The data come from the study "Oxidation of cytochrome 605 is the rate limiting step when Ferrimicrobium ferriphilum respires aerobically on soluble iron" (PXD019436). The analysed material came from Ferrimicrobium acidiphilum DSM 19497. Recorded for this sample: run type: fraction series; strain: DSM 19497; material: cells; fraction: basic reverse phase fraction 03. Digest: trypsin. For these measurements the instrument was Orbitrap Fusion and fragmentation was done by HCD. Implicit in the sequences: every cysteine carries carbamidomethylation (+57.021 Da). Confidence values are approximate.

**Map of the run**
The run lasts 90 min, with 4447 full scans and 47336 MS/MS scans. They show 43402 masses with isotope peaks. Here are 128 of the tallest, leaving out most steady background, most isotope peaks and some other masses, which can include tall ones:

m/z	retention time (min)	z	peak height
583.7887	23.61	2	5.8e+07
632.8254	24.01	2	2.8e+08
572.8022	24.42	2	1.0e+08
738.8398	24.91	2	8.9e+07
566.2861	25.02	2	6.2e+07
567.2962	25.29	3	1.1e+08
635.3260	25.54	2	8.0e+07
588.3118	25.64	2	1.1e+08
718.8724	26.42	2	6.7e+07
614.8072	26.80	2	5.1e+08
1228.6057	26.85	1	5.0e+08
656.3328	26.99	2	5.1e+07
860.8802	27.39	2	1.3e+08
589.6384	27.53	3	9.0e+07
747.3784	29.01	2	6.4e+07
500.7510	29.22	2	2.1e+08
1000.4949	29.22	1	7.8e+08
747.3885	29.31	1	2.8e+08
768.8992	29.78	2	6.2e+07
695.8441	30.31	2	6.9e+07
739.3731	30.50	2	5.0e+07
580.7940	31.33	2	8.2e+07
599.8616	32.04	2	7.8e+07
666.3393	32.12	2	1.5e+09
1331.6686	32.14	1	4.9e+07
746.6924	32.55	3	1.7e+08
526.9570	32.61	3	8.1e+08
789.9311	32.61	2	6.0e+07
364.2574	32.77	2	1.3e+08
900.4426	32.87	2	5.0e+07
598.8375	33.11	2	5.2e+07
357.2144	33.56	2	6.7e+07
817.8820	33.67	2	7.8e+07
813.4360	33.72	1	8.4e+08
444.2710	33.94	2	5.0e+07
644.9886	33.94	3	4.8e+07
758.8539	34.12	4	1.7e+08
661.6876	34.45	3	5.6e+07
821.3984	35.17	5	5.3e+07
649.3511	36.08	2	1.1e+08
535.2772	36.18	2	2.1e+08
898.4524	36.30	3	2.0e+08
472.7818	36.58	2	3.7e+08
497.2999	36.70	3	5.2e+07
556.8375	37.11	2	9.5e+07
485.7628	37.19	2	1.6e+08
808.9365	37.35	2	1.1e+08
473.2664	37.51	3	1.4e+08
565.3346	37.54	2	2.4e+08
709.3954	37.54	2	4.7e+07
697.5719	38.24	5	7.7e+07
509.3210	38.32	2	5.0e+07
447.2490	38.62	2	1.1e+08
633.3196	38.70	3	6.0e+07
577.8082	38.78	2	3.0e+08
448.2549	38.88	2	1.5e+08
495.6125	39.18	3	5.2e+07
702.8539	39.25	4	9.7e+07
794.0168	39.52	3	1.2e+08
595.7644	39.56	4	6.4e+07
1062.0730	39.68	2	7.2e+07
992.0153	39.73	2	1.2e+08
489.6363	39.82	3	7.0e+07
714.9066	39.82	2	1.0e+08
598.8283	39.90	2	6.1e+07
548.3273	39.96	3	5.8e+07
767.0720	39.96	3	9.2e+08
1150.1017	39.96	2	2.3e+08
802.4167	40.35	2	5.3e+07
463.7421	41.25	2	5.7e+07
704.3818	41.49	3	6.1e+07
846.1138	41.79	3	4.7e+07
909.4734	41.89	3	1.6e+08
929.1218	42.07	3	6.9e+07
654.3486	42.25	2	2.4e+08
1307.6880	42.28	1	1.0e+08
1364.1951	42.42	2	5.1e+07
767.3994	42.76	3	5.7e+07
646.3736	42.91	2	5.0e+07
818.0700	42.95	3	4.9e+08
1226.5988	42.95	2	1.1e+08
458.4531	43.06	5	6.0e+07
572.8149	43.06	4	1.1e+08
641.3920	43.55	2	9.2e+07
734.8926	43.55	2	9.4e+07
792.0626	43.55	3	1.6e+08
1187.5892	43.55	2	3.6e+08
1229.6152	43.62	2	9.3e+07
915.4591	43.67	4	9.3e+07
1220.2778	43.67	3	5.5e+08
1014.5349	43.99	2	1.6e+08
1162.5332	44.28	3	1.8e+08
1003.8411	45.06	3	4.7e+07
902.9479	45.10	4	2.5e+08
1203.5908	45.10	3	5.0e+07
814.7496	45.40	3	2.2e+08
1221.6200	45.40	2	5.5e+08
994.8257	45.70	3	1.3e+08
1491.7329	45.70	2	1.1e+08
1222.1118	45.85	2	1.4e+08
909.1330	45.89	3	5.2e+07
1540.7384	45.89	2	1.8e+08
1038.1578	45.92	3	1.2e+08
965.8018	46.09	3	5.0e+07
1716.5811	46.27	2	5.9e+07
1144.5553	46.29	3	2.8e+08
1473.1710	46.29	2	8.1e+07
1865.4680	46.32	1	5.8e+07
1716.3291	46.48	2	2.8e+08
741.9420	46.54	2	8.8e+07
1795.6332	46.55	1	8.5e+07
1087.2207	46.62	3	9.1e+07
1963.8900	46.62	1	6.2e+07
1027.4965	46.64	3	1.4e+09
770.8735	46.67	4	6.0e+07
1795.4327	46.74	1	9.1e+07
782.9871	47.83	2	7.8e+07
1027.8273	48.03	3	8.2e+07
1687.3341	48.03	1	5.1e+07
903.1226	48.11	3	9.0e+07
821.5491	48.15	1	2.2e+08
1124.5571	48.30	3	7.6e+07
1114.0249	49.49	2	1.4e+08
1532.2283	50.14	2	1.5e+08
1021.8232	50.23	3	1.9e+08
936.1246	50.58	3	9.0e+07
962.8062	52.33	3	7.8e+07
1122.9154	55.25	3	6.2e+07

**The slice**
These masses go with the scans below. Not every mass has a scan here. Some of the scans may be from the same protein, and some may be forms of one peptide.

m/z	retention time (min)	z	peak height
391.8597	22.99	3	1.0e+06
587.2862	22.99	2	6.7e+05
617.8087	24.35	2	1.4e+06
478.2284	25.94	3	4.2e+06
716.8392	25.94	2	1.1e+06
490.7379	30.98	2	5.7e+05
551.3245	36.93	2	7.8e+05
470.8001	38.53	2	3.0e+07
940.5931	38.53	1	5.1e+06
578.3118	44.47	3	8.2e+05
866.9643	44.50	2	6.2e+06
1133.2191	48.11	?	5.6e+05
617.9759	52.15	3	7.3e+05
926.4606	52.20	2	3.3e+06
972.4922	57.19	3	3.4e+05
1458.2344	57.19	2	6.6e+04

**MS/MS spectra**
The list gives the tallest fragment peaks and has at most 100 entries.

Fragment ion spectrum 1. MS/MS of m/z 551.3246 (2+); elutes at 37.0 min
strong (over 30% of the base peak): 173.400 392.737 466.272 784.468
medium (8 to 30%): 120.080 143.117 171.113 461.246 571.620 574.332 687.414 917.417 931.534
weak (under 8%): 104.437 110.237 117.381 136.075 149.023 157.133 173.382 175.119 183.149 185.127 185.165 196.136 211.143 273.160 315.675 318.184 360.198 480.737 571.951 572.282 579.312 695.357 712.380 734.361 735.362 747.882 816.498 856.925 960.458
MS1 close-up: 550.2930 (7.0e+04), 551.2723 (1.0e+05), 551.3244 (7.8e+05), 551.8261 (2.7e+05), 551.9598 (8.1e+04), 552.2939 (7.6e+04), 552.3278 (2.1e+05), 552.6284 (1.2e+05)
Peptide matches:
  AVFPILTGQR 0.99
Fragment assignments:
120.08 → F immonium
143.12 → a2
171.11 → b2
175.12 → y1
183.15 → int(PI-CO)
211.14 → int(PI)
318.18 → b3
360.20 → y3
392.74 → y7²⁺
461.25 → y4
466.27 → y8²⁺
574.33 → y5
687.41 → y6
784.47 → y7
931.53 → y8

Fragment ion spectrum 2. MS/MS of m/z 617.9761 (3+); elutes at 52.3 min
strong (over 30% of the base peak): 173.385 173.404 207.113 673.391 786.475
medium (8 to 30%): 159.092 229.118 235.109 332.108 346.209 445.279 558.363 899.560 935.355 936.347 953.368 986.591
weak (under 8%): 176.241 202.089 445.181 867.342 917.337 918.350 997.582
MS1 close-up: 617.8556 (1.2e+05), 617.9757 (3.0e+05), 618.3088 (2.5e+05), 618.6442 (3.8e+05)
Peptide matches:
  SFTDDWNSLLDLVAQK 0.99
Fragment assignments:
159.09 → W immonium
207.11 → a2
229.12 → int(LD)
235.11 → b2
332.11 → int(TDD)
346.21 → y3
445.28 → y4
558.36 → y5
673.39 → y6
786.48 → y7
899.56 → y8
935.36 → b8-H2O
936.35 → b8-NH3
953.37 → b8
986.59 → y9

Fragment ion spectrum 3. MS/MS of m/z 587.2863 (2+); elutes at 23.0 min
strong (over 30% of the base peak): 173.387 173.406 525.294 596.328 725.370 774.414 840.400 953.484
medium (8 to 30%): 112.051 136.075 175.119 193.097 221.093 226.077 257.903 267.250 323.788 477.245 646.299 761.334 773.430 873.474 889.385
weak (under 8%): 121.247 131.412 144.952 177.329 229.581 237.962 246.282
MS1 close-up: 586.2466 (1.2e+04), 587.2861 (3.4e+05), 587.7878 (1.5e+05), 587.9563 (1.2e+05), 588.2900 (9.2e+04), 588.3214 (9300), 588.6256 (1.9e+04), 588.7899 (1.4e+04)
Peptide matches:
  GYIDEAGGVHR 0.99
Fragment assignments:
136.08 → Y immonium
175.12 → y1
193.10 → a2
221.09 → b2
477.25 → y9²⁺
525.29 → y5
596.33 → y6
725.37 → y7
840.40 → y8
953.48 → y9

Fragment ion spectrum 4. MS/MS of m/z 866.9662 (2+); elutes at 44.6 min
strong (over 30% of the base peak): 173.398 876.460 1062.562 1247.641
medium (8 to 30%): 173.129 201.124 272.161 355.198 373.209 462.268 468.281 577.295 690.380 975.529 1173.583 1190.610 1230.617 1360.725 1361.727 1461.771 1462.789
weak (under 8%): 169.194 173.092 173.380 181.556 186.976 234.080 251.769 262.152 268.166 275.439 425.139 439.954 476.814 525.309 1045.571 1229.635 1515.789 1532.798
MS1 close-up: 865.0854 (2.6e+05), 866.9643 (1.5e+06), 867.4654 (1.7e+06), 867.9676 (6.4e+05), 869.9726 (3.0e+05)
Peptide matches:
  SLATLGQSVWLDSISR 0.99
Fragment assignments:
173.09 → int(AT)
173.13 → a2
201.12 → b2
262.15 → y2
272.16 → b3
355.20 → b4-H2O
373.21 → b4
462.27 → y4
468.28 → b5-H2O
525.31 → b6-H2O
577.30 → y5
690.38 → y6
876.46 → y7
975.53 → y8
1062.56 → y9
1173.58 → y10-NH3
1190.61 → y10
1229.64 → y11-H2O
1230.62 → y11-NH3
1247.64 → y11
1360.73 → y12
1361.73 → y12 13C
1461.77 → y13
1515.79 → y14-NH3
1532.80 → y14

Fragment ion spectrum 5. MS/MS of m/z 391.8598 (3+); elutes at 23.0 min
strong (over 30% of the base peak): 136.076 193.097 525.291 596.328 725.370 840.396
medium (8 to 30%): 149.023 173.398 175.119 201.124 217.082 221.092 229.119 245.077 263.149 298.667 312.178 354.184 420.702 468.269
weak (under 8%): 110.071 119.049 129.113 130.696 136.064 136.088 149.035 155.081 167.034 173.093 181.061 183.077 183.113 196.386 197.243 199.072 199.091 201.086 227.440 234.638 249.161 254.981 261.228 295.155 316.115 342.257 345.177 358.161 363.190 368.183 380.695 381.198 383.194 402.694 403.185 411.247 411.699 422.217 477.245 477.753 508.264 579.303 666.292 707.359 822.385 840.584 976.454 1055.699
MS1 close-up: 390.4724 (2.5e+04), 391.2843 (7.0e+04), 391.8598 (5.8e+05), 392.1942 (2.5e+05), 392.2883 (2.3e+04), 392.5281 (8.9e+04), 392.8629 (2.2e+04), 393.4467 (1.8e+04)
The same neutral mass as scan 3, at another charge and at about the same time. The peaks in common include that scan's b2, y1, y5, y6, y7, y8 and y9²⁺.
Peptide matches:
  GYIDEAGGVHR 0.99
Fragment assignments:
110.07 → H immonium
129.11 → R immonium
136.08 → Y immonium
173.09 → int(EA-CO)
175.12 → y1
183.08 → int(EA-H2O)
193.10 → a2
201.09 → int(EA)
201.12 → int(ID-CO)
217.08 → int(DE-CO)
221.09 → b2
229.12 → int(ID)
234.64 → y4²⁺
245.08 → int(DE)
263.15 → y5²⁺
295.16 → y2-NH3
298.67 → y6²⁺
312.18 → y2
316.12 → int(DEA)
354.18 → y7-H2O²⁺
358.16 → int(IDE)
363.19 → y7²⁺
411.25 → y3
411.70 → y8-H2O²⁺
420.70 → y8²⁺
468.27 → y4
477.25 → y9²⁺
508.26 → y5-NH3
525.29 → y5
579.30 → y6-NH3
596.33 → y6
707.36 → y7-H2O
725.37 → y7
822.39 → y8-H2O
840.40 → y8

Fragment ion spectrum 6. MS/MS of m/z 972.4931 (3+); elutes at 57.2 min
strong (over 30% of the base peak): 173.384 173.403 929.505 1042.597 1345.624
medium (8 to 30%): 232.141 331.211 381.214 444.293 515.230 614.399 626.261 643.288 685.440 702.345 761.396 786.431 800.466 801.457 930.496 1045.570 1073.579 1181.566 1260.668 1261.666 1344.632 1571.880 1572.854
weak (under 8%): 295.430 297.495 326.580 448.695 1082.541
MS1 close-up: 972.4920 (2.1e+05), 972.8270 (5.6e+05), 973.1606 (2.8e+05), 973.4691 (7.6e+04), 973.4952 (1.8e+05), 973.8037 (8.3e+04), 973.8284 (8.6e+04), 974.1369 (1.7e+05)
Peptide matches:
  N(+0.98)GGVWQPSPGSIYPTLSMLEDAGLIVGR 0.80
  other 0.20
Fragment assignments:
232.14 → y2
331.21 → y3
444.29 → y4
515.23 → b5
614.40 → y6
626.26 → b6-NH3
643.29 → b6
685.44 → y7
786.43 → y15²⁺
800.47 → y8
929.51 → y9
1042.60 → y10
1181.57 → b12
1260.67 → y12
1261.67 → y12 13C
1344.63 → b13
1345.62 → b13 13C

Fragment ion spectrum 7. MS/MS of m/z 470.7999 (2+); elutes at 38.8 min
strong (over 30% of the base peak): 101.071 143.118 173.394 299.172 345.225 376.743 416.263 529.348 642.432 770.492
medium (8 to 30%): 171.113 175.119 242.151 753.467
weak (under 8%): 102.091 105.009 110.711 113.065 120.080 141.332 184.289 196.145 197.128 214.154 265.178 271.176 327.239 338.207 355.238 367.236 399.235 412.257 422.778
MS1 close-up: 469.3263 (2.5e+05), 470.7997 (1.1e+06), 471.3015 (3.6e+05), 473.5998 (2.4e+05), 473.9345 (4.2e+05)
Peptide matches:
  GLQLLAGLR 0.99
Fragment assignments:
101.07 → Q immonium
143.12 → a2
171.11 → b2
175.12 → y1
214.15 → int(LQ-CO)
242.15 → int(LQ)
265.18 → y5²⁺
271.18 → a3
299.17 → b3
345.23 → y3
355.24 → int(LQL)
399.24 → y4-NH3
412.26 → b4
416.26 → y4
529.35 → y5
642.43 → y6
753.47 → y7-NH3
770.49 → y7

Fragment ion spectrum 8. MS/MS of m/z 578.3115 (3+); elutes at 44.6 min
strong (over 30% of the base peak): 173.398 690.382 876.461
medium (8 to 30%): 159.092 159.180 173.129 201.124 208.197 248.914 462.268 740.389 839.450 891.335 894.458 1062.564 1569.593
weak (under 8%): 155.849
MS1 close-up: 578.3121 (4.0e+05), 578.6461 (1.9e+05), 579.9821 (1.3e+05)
Same neutral mass as scan 4, in a different charge state and at about the same time. Recurring here: that scan's b2, y4, y6, y7 and y9.
Peptide matches:
  SLATLGQSVWLDSISR 0.90
Fragment assignments:
159.09 → W immonium
173.13 → a2
201.12 → b2
462.27 → y4
690.38 → y6
876.46 → y7
1062.56 → y9

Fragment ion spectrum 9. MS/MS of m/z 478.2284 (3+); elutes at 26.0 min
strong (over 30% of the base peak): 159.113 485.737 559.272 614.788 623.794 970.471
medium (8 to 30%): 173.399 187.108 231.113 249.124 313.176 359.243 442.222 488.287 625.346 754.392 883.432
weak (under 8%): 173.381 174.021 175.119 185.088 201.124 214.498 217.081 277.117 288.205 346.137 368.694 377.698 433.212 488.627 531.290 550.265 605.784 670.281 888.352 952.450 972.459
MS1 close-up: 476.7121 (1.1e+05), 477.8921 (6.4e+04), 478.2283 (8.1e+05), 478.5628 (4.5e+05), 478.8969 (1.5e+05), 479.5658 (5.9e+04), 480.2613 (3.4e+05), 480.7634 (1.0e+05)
Peptide matches:
  SVEFSEEHEALR 0.99
Fragment assignments:
159.11 → a2
175.12 → y1
187.11 → b2
288.21 → y2
313.18 → y5²⁺
359.24 → y3
368.69 → y6-H2O²⁺
377.70 → y6²⁺
433.21 → y7-H2O²⁺
442.22 → y7²⁺
485.74 → y8²⁺
488.29 → y4
550.27 → y9-H2O²⁺
559.27 → y9²⁺
614.79 → y10-H2O²⁺
623.79 → y10²⁺
625.35 → y5
754.39 → y6
883.43 → y7
952.45 → y8-H2O
970.47 → y8

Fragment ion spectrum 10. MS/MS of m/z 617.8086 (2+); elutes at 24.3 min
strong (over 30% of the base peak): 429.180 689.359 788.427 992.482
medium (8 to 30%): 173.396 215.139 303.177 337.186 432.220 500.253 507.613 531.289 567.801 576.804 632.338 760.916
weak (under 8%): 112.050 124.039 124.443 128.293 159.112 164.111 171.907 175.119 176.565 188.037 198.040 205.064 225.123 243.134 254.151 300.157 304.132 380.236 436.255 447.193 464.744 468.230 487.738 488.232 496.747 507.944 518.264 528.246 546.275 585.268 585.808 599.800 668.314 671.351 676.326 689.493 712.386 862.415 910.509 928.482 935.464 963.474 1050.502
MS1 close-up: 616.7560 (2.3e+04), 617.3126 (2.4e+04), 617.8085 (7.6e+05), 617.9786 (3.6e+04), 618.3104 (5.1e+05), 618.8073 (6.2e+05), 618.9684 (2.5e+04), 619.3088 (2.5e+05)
Peptide matches:
  Q(+0.98)LGM(+15.99)VGTVEQR 0.99
Fragment assignments:
175.12 → y1
205.06 → int(GM(+15.99))
215.14 → a2
225.12 → b2-H2O
243.13 → b2
300.16 → b3
303.18 → y2
304.13 → int(GM(+15.99)V)
429.18 → b4-H2O
432.22 → y3
447.19 → b4
464.74 → y9-CH4SO²⁺
468.23 → y8²⁺
487.74 → y9-H2O²⁺
488.23 → y9-NH3²⁺
496.75 → y9²⁺
528.25 → b5-H2O
531.29 → y4
585.27 → b6-H2O
585.81 → precursor-CH4SO²⁺
632.34 → y5
671.35 → y6-H2O
689.36 → y6
788.43 → y7
928.48 → y9-CH4SO
935.46 → y8
992.48 → y9

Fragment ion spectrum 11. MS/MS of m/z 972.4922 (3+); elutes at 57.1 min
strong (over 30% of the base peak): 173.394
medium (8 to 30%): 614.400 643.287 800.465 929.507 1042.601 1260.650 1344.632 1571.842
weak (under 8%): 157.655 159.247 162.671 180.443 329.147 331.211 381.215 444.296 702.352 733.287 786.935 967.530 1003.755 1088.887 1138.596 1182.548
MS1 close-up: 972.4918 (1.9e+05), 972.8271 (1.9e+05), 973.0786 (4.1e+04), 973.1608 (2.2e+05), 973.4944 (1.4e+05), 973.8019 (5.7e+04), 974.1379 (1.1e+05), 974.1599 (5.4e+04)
Peptide matches:
  N(+0.98)GGVWQPSPGSIYPTLSMLEDAGLIVGR 0.85
  other 0.15
Fragment assignments:
329.15 → b4
331.21 → y3
444.30 → y4
614.40 → y6
643.29 → b6
800.47 → y8
929.51 → y9
1042.60 → y10
1260.65 → y12
1344.63 → b13
1571.84 → y15

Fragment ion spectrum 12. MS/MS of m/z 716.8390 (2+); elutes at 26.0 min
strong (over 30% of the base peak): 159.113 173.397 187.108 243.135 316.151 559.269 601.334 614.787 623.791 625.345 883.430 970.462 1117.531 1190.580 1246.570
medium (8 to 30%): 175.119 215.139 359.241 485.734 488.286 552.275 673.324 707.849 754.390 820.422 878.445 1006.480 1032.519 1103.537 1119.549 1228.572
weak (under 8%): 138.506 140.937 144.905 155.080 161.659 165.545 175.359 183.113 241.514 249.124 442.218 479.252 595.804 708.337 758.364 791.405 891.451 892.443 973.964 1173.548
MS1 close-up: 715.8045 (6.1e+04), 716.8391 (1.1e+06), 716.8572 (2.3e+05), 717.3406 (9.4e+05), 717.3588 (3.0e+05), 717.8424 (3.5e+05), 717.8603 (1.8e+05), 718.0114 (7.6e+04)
Same neutral mass as scan 9, in a different charge state and at about the same time. The peaks in common include that scan's y5, y6, y7, y7²⁺, y8, y8²⁺, y9²⁺ and y10²⁺.
Peptide matches:
  SVEFSEEHEALR 0.99
Fragment assignments:
159.11 → a2
175.12 → y1
187.11 → b2
316.15 → b3
359.24 → y3
442.22 → y7²⁺
485.73 → y8²⁺
488.29 → y4
559.27 → y9²⁺
614.79 → y10-H2O²⁺
623.79 → y10²⁺
625.35 → y5
673.32 → y11²⁺
754.39 → y6
883.43 → y7
970.46 → y8
1117.53 → y9
1228.57 → y10-H2O
1246.57 → y10

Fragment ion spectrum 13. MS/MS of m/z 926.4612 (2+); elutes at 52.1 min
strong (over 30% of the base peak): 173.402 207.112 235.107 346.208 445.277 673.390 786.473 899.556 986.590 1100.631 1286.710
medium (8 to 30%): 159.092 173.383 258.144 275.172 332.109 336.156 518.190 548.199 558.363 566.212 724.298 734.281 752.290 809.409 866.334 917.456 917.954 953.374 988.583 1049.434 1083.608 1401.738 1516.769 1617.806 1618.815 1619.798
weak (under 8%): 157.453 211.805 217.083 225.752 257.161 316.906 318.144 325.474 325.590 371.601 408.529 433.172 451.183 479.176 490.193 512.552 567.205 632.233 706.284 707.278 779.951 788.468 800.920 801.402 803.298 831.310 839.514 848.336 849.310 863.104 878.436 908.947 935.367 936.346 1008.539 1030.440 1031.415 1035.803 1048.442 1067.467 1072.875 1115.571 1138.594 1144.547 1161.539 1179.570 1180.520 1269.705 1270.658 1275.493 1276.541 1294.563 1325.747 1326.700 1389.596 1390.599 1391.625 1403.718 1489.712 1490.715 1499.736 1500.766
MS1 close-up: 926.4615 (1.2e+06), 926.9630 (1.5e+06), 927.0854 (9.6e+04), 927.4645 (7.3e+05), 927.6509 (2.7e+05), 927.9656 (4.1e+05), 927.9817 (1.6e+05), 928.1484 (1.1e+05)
The same neutral mass as scan 2, at another charge and at about the same time. Recurring here: that scan's b8, y3, y4, y5, y6, y7, y8 and y9.
Peptide matches:
  SFTDDWNSLLDLVAQK 0.99
Fragment assignments:
159.09 → W immonium
207.11 → a2
217.08 → int(TD)
235.11 → b2
257.16 → y2-H2O
258.14 → y2-NH3
275.17 → y2
318.14 → b3-H2O
332.11 → int(TDD)
336.16 → b3
346.21 → y3
433.17 → b4-H2O
445.28 → y4
451.18 → b4
479.18 → int(FTDD)
518.19 → int(TDDW)
548.20 → b5-H2O
558.36 → y5
566.21 → b5
673.39 → y6
724.30 → a6
734.28 → b6-H2O
752.29 → b6
786.47 → y7
809.41 → y14²⁺
849.31 → b7-NH3
866.33 → b7
899.56 → y8
917.46 → precursor-H2O²⁺
917.95 → precursor-NH3²⁺
936.35 → b8-NH3
953.37 → b8
986.59 → y9
1048.44 → b9-H2O
1083.61 → y10-NH3
1100.63 → y10
1276.54 → b11-H2O
1286.71 → y11
1294.56 → b11
1401.74 → y12
1499.74 → y13-NH3
1516.77 → y13
1617.81 → y14
1618.82 → y14 13C

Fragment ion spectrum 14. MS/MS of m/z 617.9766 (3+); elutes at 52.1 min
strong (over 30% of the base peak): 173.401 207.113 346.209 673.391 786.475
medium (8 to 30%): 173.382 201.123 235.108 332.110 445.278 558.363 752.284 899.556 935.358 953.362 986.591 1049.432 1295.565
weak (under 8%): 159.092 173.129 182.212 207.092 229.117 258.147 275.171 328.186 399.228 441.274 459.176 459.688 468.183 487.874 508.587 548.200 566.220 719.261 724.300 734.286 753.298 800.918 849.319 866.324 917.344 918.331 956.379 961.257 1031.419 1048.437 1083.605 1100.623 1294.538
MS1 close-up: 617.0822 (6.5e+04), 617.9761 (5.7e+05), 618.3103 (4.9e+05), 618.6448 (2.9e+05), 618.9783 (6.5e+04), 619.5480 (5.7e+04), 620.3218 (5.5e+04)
Same neutral mass as scan 13, at another charge and at about the same time. The peaks in common include scan 13's y3, y4, y5, y6, y7, y8, y9 and y10.
Peptide matches:
  SFTDDWNSLLDLVAQK 0.99
Fragment assignments:
159.09 → W immonium
173.13 → int(SL-CO)
201.12 → int(SL)
207.11 → a2
229.12 → int(LD)
235.11 → b2
258.15 → y2-NH3
275.17 → y2
328.19 → y6-H2O²⁺
332.11 → int(TDD)
346.21 → y3
441.27 → y8-H2O²⁺
445.28 → y4
548.20 → b5-H2O
558.36 → y5
566.22 → b5
673.39 → y6
734.29 → b6-H2O
752.28 → b6
786.48 → y7
849.32 → b7-NH3
866.32 → b7
899.56 → y8
935.36 → b8-H2O
953.36 → b8
986.59 → y9
1048.44 → b9-H2O
1049.43 → b9-NH3
1083.61 → y10-NH3
1100.62 → y10
1294.54 → b11

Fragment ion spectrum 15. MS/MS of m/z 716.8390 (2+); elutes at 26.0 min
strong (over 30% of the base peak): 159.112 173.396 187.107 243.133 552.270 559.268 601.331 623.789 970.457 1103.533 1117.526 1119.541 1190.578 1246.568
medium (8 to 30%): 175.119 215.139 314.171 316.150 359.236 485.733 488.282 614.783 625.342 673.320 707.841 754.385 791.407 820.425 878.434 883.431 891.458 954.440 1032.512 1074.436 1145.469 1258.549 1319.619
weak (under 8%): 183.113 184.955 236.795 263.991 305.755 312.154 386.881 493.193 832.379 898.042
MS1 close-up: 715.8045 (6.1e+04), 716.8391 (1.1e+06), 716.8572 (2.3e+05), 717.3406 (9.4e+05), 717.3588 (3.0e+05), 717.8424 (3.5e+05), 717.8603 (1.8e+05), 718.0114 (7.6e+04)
The same precursor as scan 12 and at about the same time. The peaks in common include that scan's y7, y8, y8²⁺, y9, y9²⁺, y10, y10²⁺ and y11²⁺.
Peptide matches:
  SVEFSEEHEALR 0.99
Fragment assignments:
159.11 → a2
175.12 → y1
187.11 → b2
314.17 → int(EAL)
316.15 → b3
359.24 → y3
485.73 → y8²⁺
488.28 → y4
493.19 → int(EFSE)
559.27 → y9²⁺
614.78 → y10-H2O²⁺
623.79 → y10²⁺
625.34 → y5
673.32 → y11²⁺
707.84 → precursor-H2O²⁺
754.39 → y6
883.43 → y7
970.46 → y8
1074.44 → b9
1117.53 → y9
1145.47 → b10
1246.57 → y10
1258.55 → b11

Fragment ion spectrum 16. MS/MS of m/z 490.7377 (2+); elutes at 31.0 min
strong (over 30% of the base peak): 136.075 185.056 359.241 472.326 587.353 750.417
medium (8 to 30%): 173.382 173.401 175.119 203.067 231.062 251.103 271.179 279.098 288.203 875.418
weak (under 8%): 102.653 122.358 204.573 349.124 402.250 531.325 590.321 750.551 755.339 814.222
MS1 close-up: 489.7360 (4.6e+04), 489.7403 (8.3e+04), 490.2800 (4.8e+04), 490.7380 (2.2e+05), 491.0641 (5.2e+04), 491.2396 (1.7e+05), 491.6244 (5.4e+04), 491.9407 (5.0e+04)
Peptide matches:
  DDYDLALR 0.99
Fragment assignments:
136.08 → Y immonium
175.12 → y1
203.07 → a2
231.06 → b2
251.10 → int(DY-CO)
271.18 → y2-NH3
279.10 → int(DY)
288.20 → y2
359.24 → y3
472.33 → y4
587.35 → y5
750.42 → y6

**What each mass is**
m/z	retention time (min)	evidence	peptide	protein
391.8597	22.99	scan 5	GYIDEAGGVHR	Tail assembly chaperone (A0A0D8FY62)
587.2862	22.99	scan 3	GYIDEAGGVHR	Tail assembly chaperone (A0A0D8FY62)
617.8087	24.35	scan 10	Q(+0.98)LGM(+15.99)VGTVEQR	yqjI
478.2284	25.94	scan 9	SVEFSEEHEALR	mmgC1
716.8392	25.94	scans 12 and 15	SVEFSEEHEALR	mmgC1
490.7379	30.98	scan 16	DDYDLALR	tal
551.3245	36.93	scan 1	AVFPILTGQR	mshD2
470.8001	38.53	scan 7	GLQLLAGLR	yqjI
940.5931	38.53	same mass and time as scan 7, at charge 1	GLQLLAGLR	yqjI
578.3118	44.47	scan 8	SLATLGQSVWLDSISR	tal
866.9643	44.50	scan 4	SLATLGQSVWLDSISR	tal
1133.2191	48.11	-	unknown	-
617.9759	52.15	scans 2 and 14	SFTDDWNSLLDLVAQK	tal
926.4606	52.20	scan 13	SFTDDWNSLLDLVAQK	tal
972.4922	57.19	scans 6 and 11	N(+0.98)GGVWQPSPGSIYPTLSMLEDAGLIVGR	yqjI
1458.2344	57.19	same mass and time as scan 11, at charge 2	N(+0.98)GGVWQPSPGSIYPTLSMLEDAGLIVGR	yqjI

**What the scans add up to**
- Scans 2, 4, 8, 13, 14 and 16: 3 peptides of Transaldolase (tal, A0A0D8FYC5). These scans cover residues 6-21, 56-63 and 339-354 of its 357 residues.
- Scans 7, 10 and 11: 3 peptides of Transcriptional regulator YqjI (yqjI, A0A0D8FT50). These scans cover residues 79-106, 155-165 and 168-176 of its 192 residues. Scan 6 may belong here too.